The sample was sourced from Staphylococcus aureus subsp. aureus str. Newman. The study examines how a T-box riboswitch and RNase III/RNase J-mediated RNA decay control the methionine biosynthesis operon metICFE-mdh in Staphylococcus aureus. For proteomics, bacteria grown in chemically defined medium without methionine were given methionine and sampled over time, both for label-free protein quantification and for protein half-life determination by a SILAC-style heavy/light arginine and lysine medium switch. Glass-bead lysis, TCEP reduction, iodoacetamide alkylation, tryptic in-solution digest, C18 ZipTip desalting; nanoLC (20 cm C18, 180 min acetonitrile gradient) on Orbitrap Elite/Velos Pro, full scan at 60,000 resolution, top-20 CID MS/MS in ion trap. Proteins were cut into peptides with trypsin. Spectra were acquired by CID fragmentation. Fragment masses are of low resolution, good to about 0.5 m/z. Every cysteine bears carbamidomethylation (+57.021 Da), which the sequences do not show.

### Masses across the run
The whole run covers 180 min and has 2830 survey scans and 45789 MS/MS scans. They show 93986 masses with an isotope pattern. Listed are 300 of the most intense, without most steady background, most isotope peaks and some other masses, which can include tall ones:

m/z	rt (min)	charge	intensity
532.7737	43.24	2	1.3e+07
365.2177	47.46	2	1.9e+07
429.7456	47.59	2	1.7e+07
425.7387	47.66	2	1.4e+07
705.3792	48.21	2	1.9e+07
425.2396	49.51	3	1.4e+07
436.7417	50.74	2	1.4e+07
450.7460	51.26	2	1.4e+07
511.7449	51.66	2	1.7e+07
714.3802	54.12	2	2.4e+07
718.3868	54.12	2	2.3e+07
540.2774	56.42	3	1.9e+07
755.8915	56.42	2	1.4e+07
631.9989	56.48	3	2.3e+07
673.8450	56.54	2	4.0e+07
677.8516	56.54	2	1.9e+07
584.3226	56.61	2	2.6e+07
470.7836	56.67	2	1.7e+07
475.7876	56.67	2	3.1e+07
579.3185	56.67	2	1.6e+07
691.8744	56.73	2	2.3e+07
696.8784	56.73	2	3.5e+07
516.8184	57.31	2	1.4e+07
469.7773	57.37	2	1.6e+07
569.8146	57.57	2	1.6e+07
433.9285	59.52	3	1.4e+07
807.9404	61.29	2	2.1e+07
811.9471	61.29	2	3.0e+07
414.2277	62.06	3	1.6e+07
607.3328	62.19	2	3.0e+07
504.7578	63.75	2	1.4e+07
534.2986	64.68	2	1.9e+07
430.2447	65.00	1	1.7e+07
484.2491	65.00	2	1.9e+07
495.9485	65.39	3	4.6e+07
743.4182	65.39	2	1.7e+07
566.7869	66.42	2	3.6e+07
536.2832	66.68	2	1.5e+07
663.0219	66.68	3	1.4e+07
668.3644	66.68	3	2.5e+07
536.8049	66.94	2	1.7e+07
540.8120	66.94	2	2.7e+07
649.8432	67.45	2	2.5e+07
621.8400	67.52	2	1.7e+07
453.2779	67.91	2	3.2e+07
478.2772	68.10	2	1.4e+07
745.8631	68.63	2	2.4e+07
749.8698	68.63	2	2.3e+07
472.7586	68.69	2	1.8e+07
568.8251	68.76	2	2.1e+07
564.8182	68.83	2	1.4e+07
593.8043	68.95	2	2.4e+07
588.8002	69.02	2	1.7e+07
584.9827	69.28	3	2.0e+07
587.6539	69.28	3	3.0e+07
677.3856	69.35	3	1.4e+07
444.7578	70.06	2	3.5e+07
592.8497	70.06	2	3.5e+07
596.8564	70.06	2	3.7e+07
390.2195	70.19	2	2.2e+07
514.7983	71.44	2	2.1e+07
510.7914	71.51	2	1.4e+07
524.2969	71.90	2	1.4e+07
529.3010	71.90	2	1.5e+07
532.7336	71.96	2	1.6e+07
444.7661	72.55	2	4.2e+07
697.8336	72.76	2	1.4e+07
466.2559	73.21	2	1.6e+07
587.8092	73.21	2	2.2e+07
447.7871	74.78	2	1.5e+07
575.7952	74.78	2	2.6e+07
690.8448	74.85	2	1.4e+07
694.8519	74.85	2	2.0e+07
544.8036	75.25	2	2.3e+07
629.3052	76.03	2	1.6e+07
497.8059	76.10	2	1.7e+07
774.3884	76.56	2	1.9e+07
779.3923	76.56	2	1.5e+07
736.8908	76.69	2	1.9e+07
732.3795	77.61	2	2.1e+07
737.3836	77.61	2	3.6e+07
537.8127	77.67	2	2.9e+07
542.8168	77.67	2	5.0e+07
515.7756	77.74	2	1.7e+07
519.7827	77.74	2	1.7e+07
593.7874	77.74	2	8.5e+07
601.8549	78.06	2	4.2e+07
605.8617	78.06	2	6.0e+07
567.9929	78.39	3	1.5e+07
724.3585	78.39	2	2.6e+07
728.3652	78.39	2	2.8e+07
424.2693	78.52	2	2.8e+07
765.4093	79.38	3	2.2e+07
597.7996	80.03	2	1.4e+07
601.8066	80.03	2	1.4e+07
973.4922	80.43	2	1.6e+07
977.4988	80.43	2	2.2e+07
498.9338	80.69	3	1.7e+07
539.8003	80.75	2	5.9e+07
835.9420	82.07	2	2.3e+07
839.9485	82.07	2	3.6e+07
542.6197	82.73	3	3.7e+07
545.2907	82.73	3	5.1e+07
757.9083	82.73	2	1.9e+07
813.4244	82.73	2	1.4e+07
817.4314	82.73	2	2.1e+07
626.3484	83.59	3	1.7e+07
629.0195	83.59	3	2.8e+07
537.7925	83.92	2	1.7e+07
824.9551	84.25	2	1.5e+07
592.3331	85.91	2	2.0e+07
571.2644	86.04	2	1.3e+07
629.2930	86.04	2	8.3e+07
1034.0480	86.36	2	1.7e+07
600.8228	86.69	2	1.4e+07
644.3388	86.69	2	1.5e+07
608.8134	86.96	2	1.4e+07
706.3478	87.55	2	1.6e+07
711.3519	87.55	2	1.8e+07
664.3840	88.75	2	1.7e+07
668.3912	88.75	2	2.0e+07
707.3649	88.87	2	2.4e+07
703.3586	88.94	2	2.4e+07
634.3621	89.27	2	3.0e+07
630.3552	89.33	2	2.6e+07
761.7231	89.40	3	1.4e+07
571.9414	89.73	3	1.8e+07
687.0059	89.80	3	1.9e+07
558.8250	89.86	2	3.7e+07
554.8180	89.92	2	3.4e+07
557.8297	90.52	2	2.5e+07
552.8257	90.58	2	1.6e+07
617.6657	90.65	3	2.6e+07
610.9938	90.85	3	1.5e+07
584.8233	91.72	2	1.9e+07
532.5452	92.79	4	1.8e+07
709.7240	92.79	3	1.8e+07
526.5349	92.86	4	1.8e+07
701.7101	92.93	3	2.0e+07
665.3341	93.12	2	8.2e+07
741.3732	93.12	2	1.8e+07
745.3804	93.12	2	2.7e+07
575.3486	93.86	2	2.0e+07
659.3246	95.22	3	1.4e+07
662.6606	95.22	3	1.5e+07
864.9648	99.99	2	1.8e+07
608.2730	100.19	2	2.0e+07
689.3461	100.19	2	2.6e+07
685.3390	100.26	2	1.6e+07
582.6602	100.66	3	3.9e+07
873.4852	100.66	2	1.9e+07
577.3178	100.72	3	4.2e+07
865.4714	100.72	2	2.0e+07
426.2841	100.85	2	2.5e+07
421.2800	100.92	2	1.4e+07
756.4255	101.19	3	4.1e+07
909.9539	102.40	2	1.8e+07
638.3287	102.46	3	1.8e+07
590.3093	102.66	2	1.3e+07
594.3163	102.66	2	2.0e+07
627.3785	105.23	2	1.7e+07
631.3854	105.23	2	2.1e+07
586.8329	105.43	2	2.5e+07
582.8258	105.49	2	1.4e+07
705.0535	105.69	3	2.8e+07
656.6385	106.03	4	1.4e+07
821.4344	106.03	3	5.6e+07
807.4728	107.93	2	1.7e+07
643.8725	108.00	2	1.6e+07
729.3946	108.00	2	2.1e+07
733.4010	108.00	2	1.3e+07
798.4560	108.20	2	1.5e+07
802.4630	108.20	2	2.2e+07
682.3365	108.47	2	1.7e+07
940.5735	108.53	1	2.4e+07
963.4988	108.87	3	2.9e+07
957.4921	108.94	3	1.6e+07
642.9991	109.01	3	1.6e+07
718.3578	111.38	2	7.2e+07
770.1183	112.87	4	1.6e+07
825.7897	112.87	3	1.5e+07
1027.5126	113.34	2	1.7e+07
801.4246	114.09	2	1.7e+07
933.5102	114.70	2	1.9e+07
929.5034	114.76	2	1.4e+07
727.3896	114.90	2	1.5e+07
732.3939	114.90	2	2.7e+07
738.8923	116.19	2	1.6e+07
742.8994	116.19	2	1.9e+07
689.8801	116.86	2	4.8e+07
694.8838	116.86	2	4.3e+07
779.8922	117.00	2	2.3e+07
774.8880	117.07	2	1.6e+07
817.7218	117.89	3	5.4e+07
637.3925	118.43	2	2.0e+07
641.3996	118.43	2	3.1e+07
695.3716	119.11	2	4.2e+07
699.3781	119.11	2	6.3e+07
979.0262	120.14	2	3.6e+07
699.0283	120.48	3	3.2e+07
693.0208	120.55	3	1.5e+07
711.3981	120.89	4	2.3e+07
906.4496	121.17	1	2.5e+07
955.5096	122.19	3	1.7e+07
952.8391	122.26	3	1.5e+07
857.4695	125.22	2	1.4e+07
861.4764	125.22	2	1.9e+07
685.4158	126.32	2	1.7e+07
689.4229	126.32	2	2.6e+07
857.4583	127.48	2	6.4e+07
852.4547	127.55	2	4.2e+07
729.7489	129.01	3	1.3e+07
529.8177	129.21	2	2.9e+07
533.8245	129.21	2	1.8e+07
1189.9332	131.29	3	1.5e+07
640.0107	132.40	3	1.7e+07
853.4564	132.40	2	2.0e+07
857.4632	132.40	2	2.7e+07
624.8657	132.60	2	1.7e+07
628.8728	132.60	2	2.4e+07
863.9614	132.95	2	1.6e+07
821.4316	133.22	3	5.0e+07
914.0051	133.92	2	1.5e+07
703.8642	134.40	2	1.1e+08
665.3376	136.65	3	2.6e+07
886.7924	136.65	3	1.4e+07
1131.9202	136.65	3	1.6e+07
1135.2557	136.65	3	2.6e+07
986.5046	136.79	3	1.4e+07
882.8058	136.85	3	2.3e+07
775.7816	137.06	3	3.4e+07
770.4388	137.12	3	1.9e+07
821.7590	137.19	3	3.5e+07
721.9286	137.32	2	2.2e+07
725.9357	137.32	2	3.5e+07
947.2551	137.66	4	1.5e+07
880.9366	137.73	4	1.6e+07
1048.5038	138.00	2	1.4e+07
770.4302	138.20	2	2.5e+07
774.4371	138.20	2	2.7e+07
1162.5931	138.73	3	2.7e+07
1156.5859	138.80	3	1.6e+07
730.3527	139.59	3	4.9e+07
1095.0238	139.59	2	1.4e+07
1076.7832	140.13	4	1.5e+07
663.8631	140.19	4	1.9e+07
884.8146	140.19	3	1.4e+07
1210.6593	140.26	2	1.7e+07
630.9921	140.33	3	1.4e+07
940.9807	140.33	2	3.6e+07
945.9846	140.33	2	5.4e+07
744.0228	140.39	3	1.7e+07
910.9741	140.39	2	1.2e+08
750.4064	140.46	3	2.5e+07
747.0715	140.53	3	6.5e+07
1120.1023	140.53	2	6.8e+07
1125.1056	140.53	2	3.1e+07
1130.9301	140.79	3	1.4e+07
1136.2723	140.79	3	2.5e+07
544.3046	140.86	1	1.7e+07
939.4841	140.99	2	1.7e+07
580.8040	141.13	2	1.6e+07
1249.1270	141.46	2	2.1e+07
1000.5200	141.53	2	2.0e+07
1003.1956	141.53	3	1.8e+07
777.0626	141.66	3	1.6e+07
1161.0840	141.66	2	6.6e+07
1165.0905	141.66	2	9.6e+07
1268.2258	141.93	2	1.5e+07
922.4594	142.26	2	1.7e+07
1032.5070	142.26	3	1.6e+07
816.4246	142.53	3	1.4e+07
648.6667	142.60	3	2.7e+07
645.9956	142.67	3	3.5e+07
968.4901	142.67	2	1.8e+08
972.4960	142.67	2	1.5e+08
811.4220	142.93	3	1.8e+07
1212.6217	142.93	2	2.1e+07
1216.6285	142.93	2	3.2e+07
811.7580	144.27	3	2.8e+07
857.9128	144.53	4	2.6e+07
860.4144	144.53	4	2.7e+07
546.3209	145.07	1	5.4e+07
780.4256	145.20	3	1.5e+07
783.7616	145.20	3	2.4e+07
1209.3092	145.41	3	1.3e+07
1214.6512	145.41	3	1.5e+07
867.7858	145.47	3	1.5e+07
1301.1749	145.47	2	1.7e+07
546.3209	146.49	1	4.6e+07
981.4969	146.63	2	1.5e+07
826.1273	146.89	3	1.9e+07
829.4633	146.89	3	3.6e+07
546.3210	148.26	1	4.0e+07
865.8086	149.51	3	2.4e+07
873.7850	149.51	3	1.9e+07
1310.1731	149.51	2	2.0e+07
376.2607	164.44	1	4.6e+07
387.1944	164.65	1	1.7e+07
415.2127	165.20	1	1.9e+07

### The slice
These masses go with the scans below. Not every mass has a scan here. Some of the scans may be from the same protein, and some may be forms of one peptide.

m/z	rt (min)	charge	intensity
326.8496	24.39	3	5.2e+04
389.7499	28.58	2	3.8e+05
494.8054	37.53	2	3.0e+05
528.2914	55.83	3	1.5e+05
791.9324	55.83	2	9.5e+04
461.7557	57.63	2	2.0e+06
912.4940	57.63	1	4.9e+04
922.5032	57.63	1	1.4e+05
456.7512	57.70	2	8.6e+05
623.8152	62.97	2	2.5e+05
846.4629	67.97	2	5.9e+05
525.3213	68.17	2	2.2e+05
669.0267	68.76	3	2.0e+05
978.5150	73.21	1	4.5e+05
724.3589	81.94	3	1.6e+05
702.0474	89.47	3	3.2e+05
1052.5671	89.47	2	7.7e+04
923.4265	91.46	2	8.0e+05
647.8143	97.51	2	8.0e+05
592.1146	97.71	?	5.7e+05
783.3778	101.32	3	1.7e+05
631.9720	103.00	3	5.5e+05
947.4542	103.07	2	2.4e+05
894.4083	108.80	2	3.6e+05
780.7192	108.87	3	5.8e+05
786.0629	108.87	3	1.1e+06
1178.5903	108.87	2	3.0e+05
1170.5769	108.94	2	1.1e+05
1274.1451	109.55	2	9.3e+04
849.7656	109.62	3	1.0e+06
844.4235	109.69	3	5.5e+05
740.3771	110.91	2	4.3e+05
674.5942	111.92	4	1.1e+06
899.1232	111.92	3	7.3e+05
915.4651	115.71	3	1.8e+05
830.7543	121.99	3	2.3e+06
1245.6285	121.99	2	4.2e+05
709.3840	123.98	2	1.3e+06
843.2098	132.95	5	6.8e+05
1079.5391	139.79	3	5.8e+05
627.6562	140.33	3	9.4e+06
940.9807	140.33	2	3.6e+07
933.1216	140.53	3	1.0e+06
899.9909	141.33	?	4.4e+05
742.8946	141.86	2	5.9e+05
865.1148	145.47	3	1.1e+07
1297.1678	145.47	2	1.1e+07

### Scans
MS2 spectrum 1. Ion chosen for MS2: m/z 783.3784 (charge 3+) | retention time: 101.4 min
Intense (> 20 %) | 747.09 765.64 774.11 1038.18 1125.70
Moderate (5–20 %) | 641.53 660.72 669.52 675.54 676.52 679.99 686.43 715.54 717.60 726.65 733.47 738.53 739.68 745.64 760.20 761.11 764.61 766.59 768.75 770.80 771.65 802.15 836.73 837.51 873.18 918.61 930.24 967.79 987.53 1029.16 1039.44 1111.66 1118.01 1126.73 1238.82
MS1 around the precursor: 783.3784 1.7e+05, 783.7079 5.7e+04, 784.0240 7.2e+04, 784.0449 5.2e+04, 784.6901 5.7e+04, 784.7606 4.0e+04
Candidate sequences: not identified

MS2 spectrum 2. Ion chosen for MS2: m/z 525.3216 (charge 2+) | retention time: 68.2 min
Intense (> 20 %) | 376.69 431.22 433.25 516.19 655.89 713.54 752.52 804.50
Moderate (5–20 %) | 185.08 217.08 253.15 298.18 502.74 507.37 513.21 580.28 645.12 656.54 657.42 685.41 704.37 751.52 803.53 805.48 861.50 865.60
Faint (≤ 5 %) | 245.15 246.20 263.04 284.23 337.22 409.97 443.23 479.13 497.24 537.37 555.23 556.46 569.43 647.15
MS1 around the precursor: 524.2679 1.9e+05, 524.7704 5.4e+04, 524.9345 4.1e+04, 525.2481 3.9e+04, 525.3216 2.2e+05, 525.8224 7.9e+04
Candidate sequences: {"AIIPAAGLGTR[Label:13C(6)15N(4)]": "weak, 50%"}
Protein: UTP--glucose-1-phosphate uridylyltransferase (gtaB, Q99RD4), if the peptide is right
Ion assignments: 185.08 is y1 or b2; 298.18 is b3; 376.69 is y8++; 433.25 is y9++; 513.21 is y5; 516.19 is precursor-H2O++; 537.37 is b6; 752.52 is y8; 865.60 is y9 or b10

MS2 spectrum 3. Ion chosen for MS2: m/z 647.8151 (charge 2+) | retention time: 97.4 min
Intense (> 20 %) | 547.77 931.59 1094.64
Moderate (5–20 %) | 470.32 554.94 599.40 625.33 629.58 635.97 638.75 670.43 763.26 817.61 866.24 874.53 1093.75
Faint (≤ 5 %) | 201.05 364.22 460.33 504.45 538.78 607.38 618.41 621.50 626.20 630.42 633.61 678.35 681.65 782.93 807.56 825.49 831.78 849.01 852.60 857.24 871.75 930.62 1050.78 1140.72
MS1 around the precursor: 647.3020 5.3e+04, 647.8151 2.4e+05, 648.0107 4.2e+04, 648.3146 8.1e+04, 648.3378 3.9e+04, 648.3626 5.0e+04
Candidate sequences: {"SIYGGFAEWEK[Label:13C(6)15N(2)]": "very strong, 99%"}
Protein: diphosphomevalonate decarboxylase (mvaD, A0A0H3K6I2)
Ion assignments: 364.22 is b3; 460.33 is b5-H2O; 470.32 is y3; 547.77 is y9++; 599.40 is y4; 607.38 is b6-H2O; 625.33 is b6; 626.20 is b6 13C; 638.75 is precursor-H2O++; 670.43 is y5; 678.35 is b7-H2O; 807.56 is b8-H2O; 817.61 is y6; 825.49 is b8; 874.53 is y7; 931.59 is y8; 1094.64 is y9; 1140.72 is b10

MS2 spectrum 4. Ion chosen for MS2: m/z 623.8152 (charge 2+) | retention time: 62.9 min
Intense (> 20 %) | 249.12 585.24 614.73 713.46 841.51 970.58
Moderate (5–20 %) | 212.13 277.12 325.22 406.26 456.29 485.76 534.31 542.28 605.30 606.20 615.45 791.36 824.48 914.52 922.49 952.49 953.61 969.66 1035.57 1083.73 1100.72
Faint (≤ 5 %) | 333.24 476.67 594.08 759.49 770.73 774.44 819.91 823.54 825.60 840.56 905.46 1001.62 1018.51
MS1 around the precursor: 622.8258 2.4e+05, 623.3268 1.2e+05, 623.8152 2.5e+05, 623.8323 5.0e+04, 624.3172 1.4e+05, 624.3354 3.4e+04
Candidate sequences: {"YLEQQEMLGK[Label:13C(6)15N(2)]": "very strong, 99%"}
Protein: Iron compound ABC transporter, iron compound-binding protein (NWMN_2185, A0A0H3KA04)
Ion assignments: 212.13 is y2; 249.12 is a2; 277.12 is b2; 325.22 is y3; 406.26 is b3; 456.29 is y4; 485.76 is y8++; 534.31 is b4; 542.28 is y9++; 585.24 is y5; 614.73 is precursor-H2O++; 713.46 is y6; 774.44 is b6-NH3; 791.36 is b6; 823.54 is y7-H2O; 824.48 is y7-NH3; 825.60 is y7-NH3 13C; 841.51 is y7; 905.46 is b7-NH3; 922.49 is b7; 952.49 is y8-H2O; 953.61 is y8-NH3; 970.58 is y8; 1018.51 is b8-NH3; 1035.57 is b8; 1083.73 is y9

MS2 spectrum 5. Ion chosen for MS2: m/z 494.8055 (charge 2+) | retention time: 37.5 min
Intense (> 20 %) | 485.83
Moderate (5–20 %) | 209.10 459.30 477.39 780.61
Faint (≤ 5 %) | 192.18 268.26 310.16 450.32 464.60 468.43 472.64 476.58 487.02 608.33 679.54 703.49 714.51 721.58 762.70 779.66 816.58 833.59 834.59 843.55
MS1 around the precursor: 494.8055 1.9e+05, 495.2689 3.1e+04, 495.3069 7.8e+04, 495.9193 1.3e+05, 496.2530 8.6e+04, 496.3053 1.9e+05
Candidate sequences: {"AHTNIALIK[Label:13C(6)15N(2)]": "very strong, 99%"}
Protein: diphosphomevalonate decarboxylase (mvaD, A0A0H3K6I2)
Ion assignments: 209.10 is b2; 268.26 is y2; 450.32 is y8-H2O++; 459.30 is y8++; 485.83 is precursor-H2O++; 608.33 is b6; 679.54 is y6; 703.49 is b7-H2O; 721.58 is b7; 762.70 is y7-H2O; 780.61 is y7; 816.58 is b8-H2O; 834.59 is b8

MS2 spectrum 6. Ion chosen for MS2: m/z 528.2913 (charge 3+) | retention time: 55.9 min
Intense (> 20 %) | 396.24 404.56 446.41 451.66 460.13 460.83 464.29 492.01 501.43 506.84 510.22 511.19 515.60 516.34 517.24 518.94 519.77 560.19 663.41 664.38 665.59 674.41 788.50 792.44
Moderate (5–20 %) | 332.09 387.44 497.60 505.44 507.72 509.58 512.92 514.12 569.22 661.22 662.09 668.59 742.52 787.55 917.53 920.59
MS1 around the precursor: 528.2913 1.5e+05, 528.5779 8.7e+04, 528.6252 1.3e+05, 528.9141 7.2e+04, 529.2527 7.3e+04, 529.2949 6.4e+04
Candidate sequences: {"VK[Label:13C(6)15N(2)]DLAQQQFAGYAK[Label:13C(6)15N(2)]": "very strong, 99%"}
Protein: Staphopain B (sspB, Q99V46)
Ion assignments: 387.44 is b7-H2O++; 396.24 is b7++; 446.41 is y4; 460.13 is b8++; 464.29 is b4; 517.24 is y5; 560.19 is y10++ or b10-H2O++; 569.22 is b10++; 663.41 is b6; 664.38 is y6; 674.41 is y12++; 742.52 is y13++; 792.44 is y7; 920.59 is y8

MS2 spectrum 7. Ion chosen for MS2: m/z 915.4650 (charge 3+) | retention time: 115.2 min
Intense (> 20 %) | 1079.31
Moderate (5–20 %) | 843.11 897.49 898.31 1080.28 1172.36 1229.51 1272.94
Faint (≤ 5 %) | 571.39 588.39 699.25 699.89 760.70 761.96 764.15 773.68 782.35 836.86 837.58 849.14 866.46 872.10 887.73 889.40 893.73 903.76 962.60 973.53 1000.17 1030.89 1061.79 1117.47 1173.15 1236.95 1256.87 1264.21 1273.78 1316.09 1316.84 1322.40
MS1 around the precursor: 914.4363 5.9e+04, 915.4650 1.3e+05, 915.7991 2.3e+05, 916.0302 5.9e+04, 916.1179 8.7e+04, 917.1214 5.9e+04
Candidate sequences: {"ISSNWPDNVSVFSNK[Label:13C(6)15N(2)]VETYEAITK[Label:13C(6)15N(2)]": "strong, 90%"}
Protein: Uncharacterized protein (NWMN_1736, A0A0H3K974)
Ion assignments: 588.39 is b5; 699.89 is y12++; 773.68 is y13++; 782.35 is b7-H2O; 866.46 is y15++; 1079.31 is y19++; 1172.36 is y20++; 1316.09 is y23++

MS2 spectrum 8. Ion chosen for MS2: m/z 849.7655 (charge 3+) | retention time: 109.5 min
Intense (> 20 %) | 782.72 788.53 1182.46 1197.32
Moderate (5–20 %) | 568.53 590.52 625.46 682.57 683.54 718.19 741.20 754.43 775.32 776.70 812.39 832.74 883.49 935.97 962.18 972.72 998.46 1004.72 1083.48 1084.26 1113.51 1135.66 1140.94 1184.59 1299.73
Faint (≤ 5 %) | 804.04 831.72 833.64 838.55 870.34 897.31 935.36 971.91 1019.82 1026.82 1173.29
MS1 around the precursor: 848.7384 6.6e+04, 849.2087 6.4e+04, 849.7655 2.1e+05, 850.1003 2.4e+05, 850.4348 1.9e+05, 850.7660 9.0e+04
Candidate sequences: {"IAPTIQK[Label:13C(6)15N(2)]FDILDADDEEDQNLK[Label:13C(6)15N(2)]": "very strong, 99%"}
Protein: Probable DNA-directed RNA polymerase subunit delta (rpoE, A6QIX2)
Ion assignments: 568.53 is b10++; 625.46 is y5; 682.57 is b12++; 718.19 is b13++; 754.43 is y6; 788.53 is y20+++; 832.74 is b15++; 883.49 is y7; 962.18 is b17++; 998.46 is y8; 1019.82 is b18++; 1026.82 is y17++; 1083.48 is b19++ or y18++; 1113.51 is y9; 1135.66 is b10; 1140.94 is b20++; 1173.29 is y20-H2O++; 1182.46 is y20++; 1184.59 is y10; 1197.32 is b21++; 1299.73 is y11

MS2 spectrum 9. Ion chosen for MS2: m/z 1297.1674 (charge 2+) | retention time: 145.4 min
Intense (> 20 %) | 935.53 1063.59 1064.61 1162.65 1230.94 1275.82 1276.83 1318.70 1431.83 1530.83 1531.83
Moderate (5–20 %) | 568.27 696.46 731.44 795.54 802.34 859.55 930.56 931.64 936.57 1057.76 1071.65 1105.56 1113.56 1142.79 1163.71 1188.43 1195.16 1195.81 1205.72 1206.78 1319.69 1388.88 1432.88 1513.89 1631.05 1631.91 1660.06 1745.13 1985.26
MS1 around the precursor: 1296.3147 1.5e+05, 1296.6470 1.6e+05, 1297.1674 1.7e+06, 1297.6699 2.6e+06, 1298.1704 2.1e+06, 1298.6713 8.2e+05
Candidate sequences: {"MSQVFQEINQIIVKPLDEIYAD": "very strong, 99%"}
Protein: UPF0342 protein NWMN_1737 (NWMN_1737, A6QI27)
Ion assignments: 935.53 is y8; 936.57 is y8 13C; 1063.59 is y9; 1064.61 is y9 13C; 1162.65 is y10; 1163.71 is y10 13C; 1188.43 is y20++; 1195.16 is b20++; 1205.72 is b10; 1206.78 is b10 13C; 1230.94 is b21++; 1275.82 is y11; 1276.83 is y11 13C; 1318.70 is b11; 1319.69 is b11 13C; 1388.88 is y12; 1431.83 is b12; 1432.88 is b12 13C; 1513.89 is b13-NH3; 1530.83 is b13; 1531.83 is b13 13C; 1631.05 is y14; 1631.91 is y14 13C

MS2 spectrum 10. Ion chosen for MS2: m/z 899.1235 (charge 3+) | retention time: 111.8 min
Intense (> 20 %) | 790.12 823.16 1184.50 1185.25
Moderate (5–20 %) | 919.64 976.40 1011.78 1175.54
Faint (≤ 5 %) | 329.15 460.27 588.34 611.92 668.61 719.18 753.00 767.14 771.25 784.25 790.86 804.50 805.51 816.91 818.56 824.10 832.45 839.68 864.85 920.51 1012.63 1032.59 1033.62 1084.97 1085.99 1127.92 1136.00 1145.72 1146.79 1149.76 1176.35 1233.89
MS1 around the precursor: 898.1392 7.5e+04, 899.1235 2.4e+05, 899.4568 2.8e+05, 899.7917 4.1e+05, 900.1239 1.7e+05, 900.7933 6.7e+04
Candidate sequences: {"NDVPTFAICHGPQILIDTDDLKGR": "very strong, 99%"}
Protein: Uncharacterized protein SAV1875 (SAV1875, P0A0K0)
Ion assignments: 329.15 is b3; 588.34 is y5; 771.25 is y14++; 790.12 is y21+++; 804.50 is y7; 805.51 is y7 13C; 823.16 is y22+++; 839.68 is y15++; 1011.78 is y18++; 1032.59 is y9; 1033.62 is y9 13C; 1184.50 is y21++; 1233.89 is y22++

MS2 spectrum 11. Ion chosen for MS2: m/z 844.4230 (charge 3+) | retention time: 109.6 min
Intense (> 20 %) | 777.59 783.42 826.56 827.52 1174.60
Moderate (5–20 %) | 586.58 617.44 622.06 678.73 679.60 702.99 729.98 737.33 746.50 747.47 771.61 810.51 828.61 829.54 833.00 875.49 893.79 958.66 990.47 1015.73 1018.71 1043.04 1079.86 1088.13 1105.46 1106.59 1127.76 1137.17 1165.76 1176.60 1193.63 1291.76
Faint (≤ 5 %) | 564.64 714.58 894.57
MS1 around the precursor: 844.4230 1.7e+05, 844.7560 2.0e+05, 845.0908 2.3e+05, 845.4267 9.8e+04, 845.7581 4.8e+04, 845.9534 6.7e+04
Candidate sequences: {"IAPTIQKFDILDADDEEDQNLK": "very strong, 99%"}
Protein: Probable DNA-directed RNA polymerase subunit delta (rpoE, A6QIX2)
Ion assignments: 564.64 is b10++; 617.44 is y5; 702.99 is y12++; 746.50 is y6; 747.47 is y6 13C; 771.61 is b14++; 783.42 is y20+++; 875.49 is y7; 893.79 is b16++; 990.47 is y8; 1015.73 is b18++; 1018.71 is y17++; 1079.86 is b19++; 1105.46 is y9; 1106.59 is y9 13C; 1127.76 is b10; 1176.60 is y10

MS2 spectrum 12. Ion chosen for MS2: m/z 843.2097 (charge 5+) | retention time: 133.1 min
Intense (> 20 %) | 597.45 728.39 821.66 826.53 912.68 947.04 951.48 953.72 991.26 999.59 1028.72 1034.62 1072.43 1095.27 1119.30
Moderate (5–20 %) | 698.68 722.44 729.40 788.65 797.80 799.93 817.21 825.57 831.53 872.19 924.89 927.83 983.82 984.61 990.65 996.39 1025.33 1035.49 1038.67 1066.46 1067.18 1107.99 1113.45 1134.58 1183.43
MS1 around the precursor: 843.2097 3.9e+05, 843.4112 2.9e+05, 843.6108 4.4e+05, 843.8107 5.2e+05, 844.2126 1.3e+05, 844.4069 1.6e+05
Candidate sequences: {"QMQGEEIAEEDLQK[Label:13C(6)15N(2)]AQEQAQAIEK[Label:13C(6)15N(2)]DENISALMNAEQK[Label:13C(6)15N(2)]": "strong, 90%"}
Protein: UPF0342 protein NWMN_1737 (NWMN_1737, A6QI27)
Ion assignments: 597.45 is y5; 728.39 is y6; 729.40 is y6 13C; 912.68 is y8; 983.82 is b17++; 999.59 is y9; 1034.62 is b27+++; 1038.67 is b18-H2O++

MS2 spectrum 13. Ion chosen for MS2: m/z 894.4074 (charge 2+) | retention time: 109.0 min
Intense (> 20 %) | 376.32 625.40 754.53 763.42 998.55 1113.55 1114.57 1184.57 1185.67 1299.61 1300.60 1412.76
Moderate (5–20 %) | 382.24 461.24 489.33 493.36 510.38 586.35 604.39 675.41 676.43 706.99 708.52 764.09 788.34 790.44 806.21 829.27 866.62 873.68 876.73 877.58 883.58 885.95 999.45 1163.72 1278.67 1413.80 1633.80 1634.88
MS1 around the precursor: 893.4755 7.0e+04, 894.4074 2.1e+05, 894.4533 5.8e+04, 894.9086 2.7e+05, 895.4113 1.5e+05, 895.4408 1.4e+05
Against scan 8, this peptide measures about 759.47 Da lighter. The peaks in common include that scan's y5, y6, y7, y8, y9, y10 and y11. Moved by the same mass: that scan's b10 to 376.32 (b3 here).
Candidate sequences: {"FDILDADDEEDQNLK[Label:13C(6)15N(2)]": "very strong, 99%"}
Protein: Probable DNA-directed RNA polymerase subunit delta (rpoE, A6QIX2)
Ion assignments: 376.32 is b3; 382.24 is y3; 461.24 is a4; 489.33 is b4; 493.36 is y4-NH3; 510.38 is y4; 586.35 is b5-H2O; 604.39 is b5; 625.40 is y5; 675.41 is b6; 706.99 is y12++; 754.53 is y6; 763.42 is y13++; 790.44 is b7; 866.62 is y7-NH3; 883.58 is y7; 998.55 is y8; 999.45 is y8 13C; 1113.55 is y9; 1114.57 is y9 13C; 1163.72 is b10; 1184.57 is y10; 1185.67 is y10 13C; 1278.67 is b11; 1299.61 is y11; 1300.60 is y11 13C; 1412.76 is y12; 1413.80 is y12 13C; 1633.80 is b14

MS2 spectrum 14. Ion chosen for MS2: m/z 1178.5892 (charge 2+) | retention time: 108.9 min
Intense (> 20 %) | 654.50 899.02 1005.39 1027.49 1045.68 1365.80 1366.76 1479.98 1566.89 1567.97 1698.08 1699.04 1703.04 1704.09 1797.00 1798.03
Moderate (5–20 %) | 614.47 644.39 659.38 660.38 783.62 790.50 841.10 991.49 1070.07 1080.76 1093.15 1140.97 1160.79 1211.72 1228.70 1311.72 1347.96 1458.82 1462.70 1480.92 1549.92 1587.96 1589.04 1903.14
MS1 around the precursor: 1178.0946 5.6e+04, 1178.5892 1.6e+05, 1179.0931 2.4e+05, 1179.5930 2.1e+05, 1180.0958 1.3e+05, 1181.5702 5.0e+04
Candidate sequences: {"FAELVVMSNPSK[Label:13C(6)15N(2)]FEDAEDIAK[Label:13C(6)15N(2)]": "very strong, 99%"}
Protein: Uncharacterized protein (NWMN_1196, A0A0H3KG60)
Ion assignments: 654.50 is y6; 659.38 is b6; 790.50 is b7; 899.02 is y16++; 991.49 is b9; 1005.39 is y18++; 1045.68 is y9; 1311.72 is b12; 1365.80 is y12; 1366.76 is y12 13C; 1458.82 is b13; 1479.98 is y13; 1480.92 is y13 13C; 1549.92 is y14-NH3; 1566.89 is y14; 1567.97 is y14 13C; 1587.96 is b14; 1589.04 is b14 13C; 1698.08 is y15; 1699.04 is y15 13C; 1703.04 is b15; 1704.09 is b15 13C; 1797.00 is y16; 1798.03 is y16 13C; 1903.14 is b17

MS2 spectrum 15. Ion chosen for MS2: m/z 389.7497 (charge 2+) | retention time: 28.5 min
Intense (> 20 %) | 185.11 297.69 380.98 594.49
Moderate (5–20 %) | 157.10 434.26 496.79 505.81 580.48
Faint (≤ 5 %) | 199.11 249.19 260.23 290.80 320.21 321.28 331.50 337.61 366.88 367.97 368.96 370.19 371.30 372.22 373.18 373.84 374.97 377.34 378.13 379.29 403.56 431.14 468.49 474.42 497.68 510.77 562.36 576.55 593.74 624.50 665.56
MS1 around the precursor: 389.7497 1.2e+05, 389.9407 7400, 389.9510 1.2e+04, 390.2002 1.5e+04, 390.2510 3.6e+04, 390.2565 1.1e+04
Candidate sequences: {"IAPTIQK[Label:13C(6)15N(2)]": "very strong, 99%"}
Protein: Probable DNA-directed RNA polymerase subunit delta (rpoE, A6QIX2)
Ion assignments: 157.10 is a2; 185.11 is b2; 297.69 is y5++; 379.29 is y3-NH3; 380.98 is precursor-H2O++; 468.49 is a5; 594.49 is y5; 665.56 is y6

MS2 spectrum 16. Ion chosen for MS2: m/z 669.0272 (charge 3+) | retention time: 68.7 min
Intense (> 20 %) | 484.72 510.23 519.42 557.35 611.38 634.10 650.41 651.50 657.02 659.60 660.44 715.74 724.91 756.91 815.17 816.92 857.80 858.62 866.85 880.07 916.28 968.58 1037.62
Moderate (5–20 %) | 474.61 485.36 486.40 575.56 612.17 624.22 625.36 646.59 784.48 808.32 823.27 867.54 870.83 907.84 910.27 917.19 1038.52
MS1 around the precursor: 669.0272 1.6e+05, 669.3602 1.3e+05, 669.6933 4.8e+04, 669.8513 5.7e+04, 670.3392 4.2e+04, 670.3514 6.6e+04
Candidate sequences: {"FVEK[Label:13C(6)15N(2)]PAQGTAPSNLAIMGR[Label:13C(6)15N(4)]": "strong, 90%"}
Protein: UTP--glucose-1-phosphate uridylyltransferase (gtaB, Q99RD4)
Ion assignments: 484.72 is y9++; 519.42 is b10++; 557.35 is y5; 611.38 is b12++; 659.60 is b13-H2O++; 724.91 is b14++; 784.48 is y7; 816.92 is b16++; 880.07 is y17++; 968.58 is y9; 1037.62 is b10; 1038.52 is b10 13C

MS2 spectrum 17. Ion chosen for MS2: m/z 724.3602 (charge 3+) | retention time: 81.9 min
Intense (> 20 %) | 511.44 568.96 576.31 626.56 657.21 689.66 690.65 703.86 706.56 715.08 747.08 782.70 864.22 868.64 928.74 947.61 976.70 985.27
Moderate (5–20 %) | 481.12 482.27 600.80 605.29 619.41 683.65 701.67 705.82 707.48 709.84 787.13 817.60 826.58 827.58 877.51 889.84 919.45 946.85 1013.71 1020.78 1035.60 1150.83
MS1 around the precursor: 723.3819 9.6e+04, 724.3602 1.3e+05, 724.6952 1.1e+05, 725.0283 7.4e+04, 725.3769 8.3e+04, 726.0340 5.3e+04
Candidate sequences: {"TTIEYALKDDSMREELTR": "very strong, 99%"}
Protein: UTP--glucose-1-phosphate uridylyltransferase (gtaB, Q99RD4)
Ion assignments: 511.44 is y8++; 568.96 is y9++; 619.41 is b11++ or y15+++; 626.56 is y10++; 657.21 is y16+++; 690.65 is y11++; 747.08 is y12++; 782.70 is y13++; 864.22 is y14++; 919.45 is y15-H2O++; 928.74 is y15++; 985.27 is y16++; 1035.60 is b9 or y17++

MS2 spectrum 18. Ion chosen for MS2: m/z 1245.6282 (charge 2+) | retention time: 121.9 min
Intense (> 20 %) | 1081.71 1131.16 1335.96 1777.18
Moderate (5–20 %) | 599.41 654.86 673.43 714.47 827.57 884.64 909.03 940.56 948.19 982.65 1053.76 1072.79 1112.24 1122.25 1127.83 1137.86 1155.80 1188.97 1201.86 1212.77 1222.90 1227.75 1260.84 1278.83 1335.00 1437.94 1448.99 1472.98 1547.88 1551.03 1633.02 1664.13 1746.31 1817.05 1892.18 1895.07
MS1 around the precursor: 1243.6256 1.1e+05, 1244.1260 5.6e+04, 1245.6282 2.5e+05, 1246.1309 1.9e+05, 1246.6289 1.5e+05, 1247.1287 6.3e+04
Against scan 10, the neutral mass is about 205.11 Da lighter. Shifted by that mass, divided by the ion's charge: that scan's y7 to 599.41 (y5 here), y9 to 827.57 (y7 here), y18++ to 909.03 (y16++ here), y21++ to 1081.71 (y19++ here), y22++ to 1131.16 (y20++ here).
Candidate sequences: {"NDVPTFAICHGPQILIDTDDLK[Label:13C(6)15N(2)]": "very strong, 99%"}
Protein: Uncharacterized protein SAV1875 (SAV1875, P0A0K0)
Ion assignments: 599.41 is y5; 714.47 is y6; 827.57 is y7; 909.03 is y16++; 940.56 is y8; 982.65 is y17++; 1053.76 is y9; 1072.79 is y19-H2O++; 1081.71 is y19++; 1112.24 is b20++; 1127.83 is a10; 1131.16 is y20++; 1137.86 is b10-H2O; 1155.80 is b10; 1188.97 is y21++; 1212.77 is b11; 1260.84 is y11-H2O; 1278.83 is y11; 1335.96 is y12; 1437.94 is b13; 1472.98 is y13; 1551.03 is b14; 1633.02 is y14; 1664.13 is b15; 1746.31 is y15; 1777.18 is b16; 1817.05 is y16; 1892.18 is b17

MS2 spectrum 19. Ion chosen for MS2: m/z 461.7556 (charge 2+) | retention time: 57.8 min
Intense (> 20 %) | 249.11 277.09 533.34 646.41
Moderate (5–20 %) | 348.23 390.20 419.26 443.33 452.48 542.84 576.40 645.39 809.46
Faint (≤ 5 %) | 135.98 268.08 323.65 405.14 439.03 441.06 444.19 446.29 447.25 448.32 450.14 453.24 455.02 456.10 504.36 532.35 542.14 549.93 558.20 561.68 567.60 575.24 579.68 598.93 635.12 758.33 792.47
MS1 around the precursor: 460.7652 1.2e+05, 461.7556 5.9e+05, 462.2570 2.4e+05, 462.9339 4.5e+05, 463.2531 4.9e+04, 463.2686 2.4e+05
Candidate sequences: {"LYINAYR[Label:13C(6)15N(4)]": "very strong, 99%"}
Protein: Uncharacterized protein (NWMN_1196, A0A0H3KG60)
Ion assignments: 135.98 is Imm-Y; 249.11 is a2; 277.09 is b2; 323.65 is y5++; 348.23 is y2; 390.20 is b3; 419.26 is y3; 452.48 is precursor-H2O++; 504.36 is b4; 533.34 is y4; 575.24 is b5; 646.41 is y5; 792.47 is y6-NH3; 809.46 is y6

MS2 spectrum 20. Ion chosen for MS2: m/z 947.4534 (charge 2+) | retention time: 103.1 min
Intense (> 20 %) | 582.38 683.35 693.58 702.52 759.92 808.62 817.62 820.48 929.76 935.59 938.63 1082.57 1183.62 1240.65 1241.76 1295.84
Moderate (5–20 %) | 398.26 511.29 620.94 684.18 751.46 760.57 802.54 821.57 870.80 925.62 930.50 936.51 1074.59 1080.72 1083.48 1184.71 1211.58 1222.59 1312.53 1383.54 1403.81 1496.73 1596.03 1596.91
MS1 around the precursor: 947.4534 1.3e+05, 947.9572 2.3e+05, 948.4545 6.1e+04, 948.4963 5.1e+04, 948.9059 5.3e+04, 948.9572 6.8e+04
Candidate sequences: {"FLDDYGTFDHTALVNR[Label:13C(6)15N(4)]": "very strong, 99%"}
Protein: Uncharacterized protein (NWMN_1736, A0A0H3K974)
Ion assignments: 398.26 is y3; 511.29 is y4; 582.38 is y5; 620.94 is y11++; 683.35 is y6; 684.18 is y6 13C; 693.58 is y12-H2O++; 702.52 is y12++; 759.92 is y13++; 802.54 is y7-H2O; 808.62 is y14-H2O++; 817.62 is y14++; 820.48 is y7; 821.57 is y7 13C; 935.59 is y8; 936.51 is y8 13C; 938.63 is precursor-H2O++; 1074.59 is b9; 1082.57 is y9; 1083.48 is y9 13C; 1183.62 is y10; 1184.71 is y10 13C; 1211.58 is b10; 1222.59 is y11-H2O; 1240.65 is y11; 1241.76 is y11 13C; 1312.53 is b11; 1383.54 is b12; 1403.81 is y12; 1496.73 is b13

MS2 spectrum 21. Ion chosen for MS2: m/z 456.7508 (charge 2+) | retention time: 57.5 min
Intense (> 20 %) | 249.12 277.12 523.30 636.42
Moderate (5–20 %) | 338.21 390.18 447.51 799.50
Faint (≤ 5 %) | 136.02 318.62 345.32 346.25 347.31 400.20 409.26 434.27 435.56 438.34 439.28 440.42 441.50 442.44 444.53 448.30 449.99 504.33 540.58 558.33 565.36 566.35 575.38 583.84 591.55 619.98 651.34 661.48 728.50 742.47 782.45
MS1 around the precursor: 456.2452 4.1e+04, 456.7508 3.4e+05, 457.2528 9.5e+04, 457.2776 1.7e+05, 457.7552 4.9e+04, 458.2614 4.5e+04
Relative to scan 19, the neutral mass is about 10.01 Da lighter. The peaks in common include scan 19's b2, b3, b4 and b5. Moved by the same mass, divided by the ion's charge: that scan's y2 to 338.21, y3 to 409.26, y4 to 523.30, y5 to 636.42, y5++ to 318.62.
Candidate sequences: {"LYINAYR": "very strong, 99%"}
Protein: Uncharacterized protein (NWMN_1196, A0A0H3KG60)
Ion assignments: 136.02 is Imm-Y; 249.12 is a2; 277.12 is b2; 318.62 is y5++; 338.21 is y2; 390.18 is b3; 409.26 is y3; 447.51 is precursor-H2O++; 504.33 is b4; 523.30 is y4; 575.38 is b5; 636.42 is y5; 799.50 is y6

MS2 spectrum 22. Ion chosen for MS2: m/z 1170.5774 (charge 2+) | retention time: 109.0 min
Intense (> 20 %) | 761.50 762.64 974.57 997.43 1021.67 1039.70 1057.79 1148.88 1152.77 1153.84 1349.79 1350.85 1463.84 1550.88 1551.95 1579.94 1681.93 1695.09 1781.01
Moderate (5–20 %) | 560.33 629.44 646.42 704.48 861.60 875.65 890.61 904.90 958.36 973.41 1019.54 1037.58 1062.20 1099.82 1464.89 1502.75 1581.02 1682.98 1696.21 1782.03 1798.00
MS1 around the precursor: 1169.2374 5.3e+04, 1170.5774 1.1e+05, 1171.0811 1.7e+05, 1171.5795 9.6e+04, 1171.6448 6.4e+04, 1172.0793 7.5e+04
Against scan 14, this peptide measures about 16.02 Da lighter. Shifted by that mass: that scan's y12 to 1349.79, y13 to 1463.84, y14 to 1550.88, y15 to 1681.93, y16 to 1781.01.
Candidate sequences: {"FAELVVMSNPSKFEDAEDIAK": "very strong, 99%"}
Protein: Uncharacterized protein (NWMN_1196, A0A0H3KG60)
Ion assignments: 560.33 is b5; 629.44 is y6-NH3; 646.42 is y6; 761.50 is y7; 890.61 is y8; 974.57 is b9-NH3; 997.43 is y18++; 1019.54 is y9-H2O; 1037.58 is y9; 1349.79 is y12; 1350.85 is y12 13C; 1463.84 is y13; 1464.89 is y13 13C; 1550.88 is y14; 1551.95 is a14; 1579.94 is b14; 1581.02 is b14 13C; 1681.93 is y15; 1682.98 is y15 13C; 1695.09 is b15; 1696.21 is b15 13C; 1781.01 is y16; 1782.03 is y16 13C

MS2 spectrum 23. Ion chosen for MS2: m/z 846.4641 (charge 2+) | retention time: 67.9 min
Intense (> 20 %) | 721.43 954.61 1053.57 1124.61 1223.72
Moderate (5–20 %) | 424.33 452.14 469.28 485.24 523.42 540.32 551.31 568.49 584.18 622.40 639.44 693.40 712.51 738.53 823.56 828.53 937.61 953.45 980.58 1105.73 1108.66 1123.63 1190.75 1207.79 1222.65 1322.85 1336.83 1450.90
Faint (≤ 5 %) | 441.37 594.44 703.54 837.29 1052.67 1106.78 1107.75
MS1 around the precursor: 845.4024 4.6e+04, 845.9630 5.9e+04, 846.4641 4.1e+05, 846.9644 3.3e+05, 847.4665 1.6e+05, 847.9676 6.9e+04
Candidate sequences: {"LGANIVAVNQQVDQSK[Label:13C(6)15N(2)]": "very strong, 99%"}
Protein: Iron compound ABC transporter, iron compound-binding protein (NWMN_2185, A0A0H3KA04)
Ion assignments: 441.37 is a5; 452.14 is b5-NH3; 469.28 is b5; 485.24 is y4; 540.32 is a6; 551.31 is b6-NH3; 568.49 is b6; 584.18 is y5; 622.40 is b7-NH3; 639.44 is b7; 712.51 is y6; 721.43 is b8-NH3; 738.53 is b8; 823.56 is y7-NH3; 937.61 is y8-NH3; 954.61 is y8; 980.58 is b10; 1053.57 is y9; 1108.66 is b11; 1124.61 is y10; 1190.75 is b12-NH3; 1207.79 is b12; 1223.72 is y11; 1322.85 is b13; 1336.83 is y12; 1450.90 is y13 or b14

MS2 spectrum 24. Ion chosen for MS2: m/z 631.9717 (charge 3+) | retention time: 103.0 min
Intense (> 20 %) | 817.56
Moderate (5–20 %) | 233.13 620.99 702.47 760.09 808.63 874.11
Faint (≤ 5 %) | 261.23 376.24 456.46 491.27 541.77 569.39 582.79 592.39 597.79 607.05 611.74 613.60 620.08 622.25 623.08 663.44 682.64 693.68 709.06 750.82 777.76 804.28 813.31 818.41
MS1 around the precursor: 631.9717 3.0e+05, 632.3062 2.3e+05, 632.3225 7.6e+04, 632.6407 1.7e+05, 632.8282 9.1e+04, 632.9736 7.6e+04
The same neutral mass as scan 20, at another charge and at about the same time. Shared peaks include that scan's y11++, y12++, y13++ and y14++.
Candidate sequences: {"FLDDYGTFDHTALVNR[Label:13C(6)15N(4)]": "very strong, 99%"}
Protein: Uncharacterized protein (NWMN_1736, A0A0H3K974)
Ion assignments: 233.13 is a2; 261.23 is b2; 491.27 is b4; 541.77 is y9++; 620.99 is y11++; 702.47 is y12++; 760.09 is y13++; 808.63 is y14-H2O++; 817.56 is y14++; 874.11 is y15++

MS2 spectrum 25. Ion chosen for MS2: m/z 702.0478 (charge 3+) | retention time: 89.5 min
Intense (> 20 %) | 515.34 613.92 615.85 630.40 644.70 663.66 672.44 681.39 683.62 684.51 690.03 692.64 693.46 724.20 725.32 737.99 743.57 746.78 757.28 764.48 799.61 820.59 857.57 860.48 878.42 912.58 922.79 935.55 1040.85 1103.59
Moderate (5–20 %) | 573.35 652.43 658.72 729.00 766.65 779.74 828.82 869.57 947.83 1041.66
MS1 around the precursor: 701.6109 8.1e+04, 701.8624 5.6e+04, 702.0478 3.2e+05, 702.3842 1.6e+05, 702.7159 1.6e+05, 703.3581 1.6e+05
Candidate sequences: {"THTPLSQLPEGSIIGTSSLR[Label:13C(6)15N(4)]": "strong, 90%"}
Protein: Porphobilinogen deaminase (hemC, A6QHK4)
Ion assignments: 573.35 is y5; 613.92 is y12++; 615.85 is b12-H2O++; 630.40 is y6; 681.39 is b13++; 729.00 is b14-H2O++; 737.99 is b14++; 743.57 is y7; 766.65 is b15++; 860.48 is b17++ or b8-H2O; 878.42 is b8

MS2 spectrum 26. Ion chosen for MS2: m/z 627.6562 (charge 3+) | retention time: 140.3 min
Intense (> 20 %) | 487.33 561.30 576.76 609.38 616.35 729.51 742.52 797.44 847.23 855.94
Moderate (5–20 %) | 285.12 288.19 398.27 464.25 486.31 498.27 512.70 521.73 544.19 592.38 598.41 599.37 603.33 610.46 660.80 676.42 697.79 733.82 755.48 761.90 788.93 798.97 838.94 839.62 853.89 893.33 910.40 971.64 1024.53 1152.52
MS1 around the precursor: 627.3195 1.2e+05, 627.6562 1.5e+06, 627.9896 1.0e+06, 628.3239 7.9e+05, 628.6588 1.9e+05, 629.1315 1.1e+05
Candidate sequences: {"AVNLYDYANQLEQALR": "very strong, 99%"}
Protein: UPF0342 protein NWMN_1737 (NWMN_1737, A6QI27)
Ion assignments: 285.12 is b3; 288.19 is y2; 398.27 is b4; 486.31 is y8++; 487.33 is y4; 521.73 is y9++; 544.19 is b5-NH3; 561.30 is b5; 576.76 is b10++; 598.41 is y5-H2O; 599.37 is y5-NH3; 603.33 is y10++; 616.35 is y5; 660.80 is y11++; 676.42 is b6; 697.79 is b12++; 729.51 is y6; 742.52 is y12++; 761.90 is b13++; 797.44 is b14++; 798.97 is y13++; 853.89 is b15++; 855.94 is y14++; 893.33 is b8-NH3; 910.40 is b8; 971.64 is y8; 1024.53 is b9; 1152.52 is b10

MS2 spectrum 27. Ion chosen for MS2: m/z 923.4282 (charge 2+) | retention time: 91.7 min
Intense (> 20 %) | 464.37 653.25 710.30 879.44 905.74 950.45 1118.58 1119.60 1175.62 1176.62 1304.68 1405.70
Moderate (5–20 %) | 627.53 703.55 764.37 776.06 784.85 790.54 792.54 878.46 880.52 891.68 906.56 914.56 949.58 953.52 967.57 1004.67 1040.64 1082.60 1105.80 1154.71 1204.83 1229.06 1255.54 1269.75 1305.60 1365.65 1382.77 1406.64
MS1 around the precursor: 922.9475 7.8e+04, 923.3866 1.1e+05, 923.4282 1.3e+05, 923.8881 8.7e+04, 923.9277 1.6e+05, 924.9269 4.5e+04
Candidate sequences: {"FNGEEDNSYYYPVIK[Label:13C(6)15N(2)]": "very strong, 99%"}
Protein: Staphopain B (sspB, Q99V46)
Ion assignments: 464.37 is y4; 627.53 is y5; 764.37 is y12++; 790.54 is y6; 914.56 is precursor-H2O++; 953.52 is y7; 1040.64 is y8; 1154.71 is y9; 1269.75 is y10; 1365.65 is b11-NH3

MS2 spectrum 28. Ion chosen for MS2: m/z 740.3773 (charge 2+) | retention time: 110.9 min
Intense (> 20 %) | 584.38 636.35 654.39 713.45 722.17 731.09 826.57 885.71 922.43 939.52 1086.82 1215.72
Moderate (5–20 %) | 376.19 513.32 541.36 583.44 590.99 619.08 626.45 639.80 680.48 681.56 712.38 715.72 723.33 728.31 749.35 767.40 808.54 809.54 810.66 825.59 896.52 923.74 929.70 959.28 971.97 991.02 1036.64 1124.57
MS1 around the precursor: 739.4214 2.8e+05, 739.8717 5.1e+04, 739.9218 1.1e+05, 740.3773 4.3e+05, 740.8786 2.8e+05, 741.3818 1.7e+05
Candidate sequences: {"YTEFILEDLNSK[Label:13C(6)15N(2)]": "very strong, 99%"}
Protein: Uncharacterized protein (NWMN_1736, A0A0H3K974)
Ion assignments: 376.19 is b3-H2O; 513.32 is a4; 541.36 is b4; 584.38 is y5; 626.45 is a5; 636.35 is b5-H2O; 654.39 is b5; 713.45 is y6; 731.09 is precursor-H2O++; 749.35 is b6-H2O; 767.40 is b6; 808.54 is y7-H2O; 826.57 is y7; 896.52 is b7; 939.52 is y8; 1124.57 is b9; 1215.72 is y10

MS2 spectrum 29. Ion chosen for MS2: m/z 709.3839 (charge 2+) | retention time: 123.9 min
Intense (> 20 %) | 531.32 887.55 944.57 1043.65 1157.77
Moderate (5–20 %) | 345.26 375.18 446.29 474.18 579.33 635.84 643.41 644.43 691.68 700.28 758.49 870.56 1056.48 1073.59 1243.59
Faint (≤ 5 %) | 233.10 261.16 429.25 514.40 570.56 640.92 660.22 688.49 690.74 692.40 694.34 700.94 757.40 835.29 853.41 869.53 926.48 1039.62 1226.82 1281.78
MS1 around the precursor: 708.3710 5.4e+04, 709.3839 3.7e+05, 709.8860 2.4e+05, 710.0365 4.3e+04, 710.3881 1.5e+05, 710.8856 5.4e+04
Candidate sequences: {"FLNVGENLWGLR": "very strong, 99%"}
Protein: Probable DNA-directed RNA polymerase subunit delta (rpoE, A6QIX2)
Ion assignments: 233.10 is a2; 261.16 is b2; 345.26 is y3; 375.18 is b3; 446.29 is a4; 474.18 is b4; 531.32 is y4 or b5; 579.33 is y10++; 635.84 is y11++; 643.41 is b6-NH3; 644.43 is y5; 660.22 is b6; 757.40 is b7-NH3; 758.49 is y6; 870.56 is b8-NH3 or y7-NH3; 887.55 is y7; 926.48 is y8-H2O; 944.57 is y8; 1043.65 is y9; 1056.48 is b9-NH3; 1073.59 is b9; 1157.77 is y10; 1243.59 is b11

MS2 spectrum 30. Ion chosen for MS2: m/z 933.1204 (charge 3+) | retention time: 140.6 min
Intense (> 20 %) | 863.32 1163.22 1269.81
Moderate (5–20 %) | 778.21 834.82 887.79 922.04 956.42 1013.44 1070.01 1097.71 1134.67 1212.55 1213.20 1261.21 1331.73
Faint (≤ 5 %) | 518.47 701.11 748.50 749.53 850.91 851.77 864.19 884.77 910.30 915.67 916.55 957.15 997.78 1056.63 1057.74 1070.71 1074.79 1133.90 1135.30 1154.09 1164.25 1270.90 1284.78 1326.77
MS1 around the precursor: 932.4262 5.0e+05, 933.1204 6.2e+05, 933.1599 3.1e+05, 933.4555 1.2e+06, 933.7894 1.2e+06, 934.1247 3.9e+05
Candidate sequences: {"FLNVGENLWGLRDWYSVDDIEEK": "very strong, 99%"}
Protein: Probable DNA-directed RNA polymerase subunit delta (rpoE, A6QIX2)
Ion assignments: 518.47 is y4; 748.50 is y6; 850.91 is b14++; 863.32 is y14++; 956.42 is y15++; 1070.01 is y17++; 1212.55 is y20++

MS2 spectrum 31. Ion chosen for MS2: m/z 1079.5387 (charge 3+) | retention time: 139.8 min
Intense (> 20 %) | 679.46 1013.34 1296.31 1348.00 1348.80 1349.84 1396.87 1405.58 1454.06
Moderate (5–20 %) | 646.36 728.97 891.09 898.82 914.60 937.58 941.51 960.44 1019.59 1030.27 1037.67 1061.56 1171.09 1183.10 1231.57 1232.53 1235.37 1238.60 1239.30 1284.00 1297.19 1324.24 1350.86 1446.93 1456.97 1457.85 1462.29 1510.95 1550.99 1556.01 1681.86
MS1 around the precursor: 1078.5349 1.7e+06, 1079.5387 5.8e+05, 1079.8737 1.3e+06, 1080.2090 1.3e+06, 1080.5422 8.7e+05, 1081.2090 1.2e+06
Against scan 22, this peptide measures about 896.45 Da heavier. Recurring here: that scan's y6, y9, y12, y14 and y15. Moved by the same mass: scan 22's b5 to 1456.97 (b13 here).
Candidate sequences: {"SINIDPEKFAELVVMSNPSKFEDAEDIAK": "strong, 90%"}
Protein: Uncharacterized protein (NWMN_1196, A0A0H3KG60)
Ion assignments: 646.36 is y6; 679.46 is b12++; 728.97 is b13++; 891.09 is y16++; 937.58 is y25+++; 1019.59 is y9-H2O; 1037.67 is y9; 1061.56 is y19++; 1238.60 is b22++; 1296.31 is b23++; 1348.00 is y24++; 1349.84 is y12; 1350.86 is y12 13C; 1405.58 is y25++; 1454.06 is b26++; 1456.97 is b13; 1457.85 is b13 13C; 1550.99 is y14; 1556.01 is b14; 1681.86 is y15

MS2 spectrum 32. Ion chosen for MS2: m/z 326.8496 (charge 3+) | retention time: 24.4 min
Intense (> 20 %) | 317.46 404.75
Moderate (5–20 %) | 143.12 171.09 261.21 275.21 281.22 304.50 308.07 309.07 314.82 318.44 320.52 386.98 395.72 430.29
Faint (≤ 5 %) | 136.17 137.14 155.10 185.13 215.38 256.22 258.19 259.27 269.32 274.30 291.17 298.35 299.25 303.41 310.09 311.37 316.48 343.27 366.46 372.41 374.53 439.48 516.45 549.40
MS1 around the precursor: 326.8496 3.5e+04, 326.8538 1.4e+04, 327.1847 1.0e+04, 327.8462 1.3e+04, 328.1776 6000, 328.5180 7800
Candidate sequences: {"GLGHAISSAR[Label:13C(6)15N(4)]": "very strong, 98%"}
Protein: UTP--glucose-1-phosphate uridylyltransferase (gtaB, Q99RD4)
Ion assignments: 143.12 is a2; 171.09 is b2; 185.13 is y1; 256.22 is y2; 275.21 is b6++; 308.07 is y6++ or y9+++; 343.27 is y3; 404.75 is y8++; 430.29 is y4; 549.40 is b6

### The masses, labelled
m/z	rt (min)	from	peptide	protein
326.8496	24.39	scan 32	GLGHAISSAR[Label:13C(6)15N(4)]	gtaB
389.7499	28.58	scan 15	IAPTIQK[Label:13C(6)15N(2)]	rpoE
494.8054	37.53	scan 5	AHTNIALIK[Label:13C(6)15N(2)]	mvaD
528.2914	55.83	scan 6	VK[Label:13C(6)15N(2)]DLAQQQFAGYAK[Label:13C(6)15N(2)]	sspB
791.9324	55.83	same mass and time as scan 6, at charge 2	VK[Label:13C(6)15N(2)]DLAQQQFAGYAK[Label:13C(6)15N(2)]	sspB
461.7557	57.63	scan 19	LYINAYR[Label:13C(6)15N(4)]	Uncharacterized protein (A0A0H3KG60)
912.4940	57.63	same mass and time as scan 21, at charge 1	LYINAYR	Uncharacterized protein (A0A0H3KG60)
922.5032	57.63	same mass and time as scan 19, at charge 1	LYINAYR[Label:13C(6)15N(4)]	Uncharacterized protein (A0A0H3KG60)
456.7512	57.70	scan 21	LYINAYR	Uncharacterized protein (A0A0H3KG60)
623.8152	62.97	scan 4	YLEQQEMLGK[Label:13C(6)15N(2)]	Iron compound ABC transporter, iron compound-binding protein (A0A0H3KA04)
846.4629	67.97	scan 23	LGANIVAVNQQVDQSK[Label:13C(6)15N(2)]	Iron compound ABC transporter, iron compound-binding protein (A0A0H3KA04)
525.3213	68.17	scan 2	AIIPAAGLGTR[Label:13C(6)15N(4)] (uncertain)	gtaB, if the peptide is right
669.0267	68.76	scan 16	FVEK[Label:13C(6)15N(2)]PAQGTAPSNLAIMGR[Label:13C(6)15N(4)]	gtaB
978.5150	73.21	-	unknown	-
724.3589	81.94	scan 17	TTIEYALKDDSMREELTR	gtaB
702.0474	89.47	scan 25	THTPLSQLPEGSIIGTSSLR[Label:13C(6)15N(4)]	hemC
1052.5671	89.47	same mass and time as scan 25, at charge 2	THTPLSQLPEGSIIGTSSLR[Label:13C(6)15N(4)]	hemC
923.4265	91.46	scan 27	FNGEEDNSYYYPVIK[Label:13C(6)15N(2)]	sspB
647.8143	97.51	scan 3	SIYGGFAEWEK[Label:13C(6)15N(2)]	mvaD
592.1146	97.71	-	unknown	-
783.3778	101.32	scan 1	unknown	-
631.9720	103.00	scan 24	FLDDYGTFDHTALVNR[Label:13C(6)15N(4)]	Uncharacterized protein (A0A0H3K974)
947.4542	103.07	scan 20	FLDDYGTFDHTALVNR[Label:13C(6)15N(4)]	Uncharacterized protein (A0A0H3K974)
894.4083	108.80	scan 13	FDILDADDEEDQNLK[Label:13C(6)15N(2)]	rpoE
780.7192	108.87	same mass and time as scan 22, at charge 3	FAELVVMSNPSKFEDAEDIAK	Uncharacterized protein (A0A0H3KG60)
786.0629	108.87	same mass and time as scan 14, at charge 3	FAELVVMSNPSK[Label:13C(6)15N(2)]FEDAEDIAK[Label:13C(6)15N(2)]	Uncharacterized protein (A0A0H3KG60)
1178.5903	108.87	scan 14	FAELVVMSNPSK[Label:13C(6)15N(2)]FEDAEDIAK[Label:13C(6)15N(2)]	Uncharacterized protein (A0A0H3KG60)
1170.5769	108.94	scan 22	FAELVVMSNPSKFEDAEDIAK	Uncharacterized protein (A0A0H3KG60)
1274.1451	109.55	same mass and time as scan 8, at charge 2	IAPTIQK[Label:13C(6)15N(2)]FDILDADDEEDQNLK[Label:13C(6)15N(2)]	rpoE
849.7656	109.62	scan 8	IAPTIQK[Label:13C(6)15N(2)]FDILDADDEEDQNLK[Label:13C(6)15N(2)]	rpoE
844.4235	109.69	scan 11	IAPTIQKFDILDADDEEDQNLK	rpoE
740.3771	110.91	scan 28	YTEFILEDLNSK[Label:13C(6)15N(2)]	Uncharacterized protein (A0A0H3K974)
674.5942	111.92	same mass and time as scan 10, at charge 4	NDVPTFAICHGPQILIDTDDLKGR	SAV1875
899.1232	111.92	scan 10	NDVPTFAICHGPQILIDTDDLKGR	SAV1875
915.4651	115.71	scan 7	ISSNWPDNVSVFSNK[Label:13C(6)15N(2)]VETYEAITK[Label:13C(6)15N(2)]	Uncharacterized protein (A0A0H3K974)
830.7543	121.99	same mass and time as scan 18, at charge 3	NDVPTFAICHGPQILIDTDDLK[Label:13C(6)15N(2)]	SAV1875
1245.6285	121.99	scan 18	NDVPTFAICHGPQILIDTDDLK[Label:13C(6)15N(2)]	SAV1875
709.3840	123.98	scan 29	FLNVGENLWGLR	rpoE
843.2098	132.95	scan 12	QMQGEEIAEEDLQK[Label:13C(6)15N(2)]AQEQAQAIEK[Label:13C(6)15N(2)]DENISALMNAEQK[Label:13C(6)15N(2)]	NWMN_1737
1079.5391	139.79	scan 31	SINIDPEKFAELVVMSNPSKFEDAEDIAK	Uncharacterized protein (A0A0H3KG60)
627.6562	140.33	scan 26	AVNLYDYANQLEQALR	NWMN_1737
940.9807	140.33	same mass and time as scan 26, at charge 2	AVNLYDYANQLEQALR	NWMN_1737
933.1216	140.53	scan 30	FLNVGENLWGLRDWYSVDDIEEK	rpoE
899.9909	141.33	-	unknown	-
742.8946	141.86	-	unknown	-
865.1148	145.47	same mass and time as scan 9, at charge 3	MSQVFQEINQIIVKPLDEIYAD	NWMN_1737
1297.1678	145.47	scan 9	MSQVFQEINQIIVKPLDEIYAD	NWMN_1737

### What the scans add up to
- Scans 3 and 5: 2 peptides of diphosphomevalonate decarboxylase (mvaD, A0A0H3K6I2). These scans cover residues 9-17 and 145-155 of its 327 residues.
- Scans 4 and 23: 2 peptides of Iron compound ABC transporter, iron compound-binding protein (NWMN_2185, A0A0H3KA04). These scans cover residues 64-79 and 135-144 of its 302 residues.
- Scans 6 and 27: 2 peptides of Staphopain B (sspB, Q99V46). These scans cover residues 56-69 and 93-107 of its 393 residues.
- Scans 7, 20, 24 and 28: 3 peptides of Uncharacterized protein (NWMN_1736, A0A0H3K974). These scans cover residues 101-124, 176-187 and 367-382 of its 398 residues.
- Scans 8, 11, 13, 15, 29 and 30: 5 peptides of Probable DNA-directed RNA polymerase subunit delta (rpoE, A6QIX2). These scans cover residues 68-112 of its 176 residues.
- Scans 9, 12 and 26: 3 peptides of UPF0342 protein NWMN_1737 (NWMN_1737, A6QI27). These scans cover residues 2-17 and 56-114 of its 114 residues.
- Scans 10 and 18: 2 peptides of Uncharacterized protein SAV1875 (SAV1875, P0A0K0). These scans cover residues 97-120 of its 171 residues.
- Scans 14, 19, 21, 22 and 31: 3 peptides of Uncharacterized protein (NWMN_1196, A0A0H3KG60). These scans cover residues 2-30 and 35-41 of its 71 residues.
- Scans 16, 17 and 32: 3 peptides of UTP--glucose-1-phosphate uridylyltransferase (gtaB, Q99RD4). These scans cover residues 109-118, 188-206 and 264-281 of its 288 residues. Scan 2 may belong here too.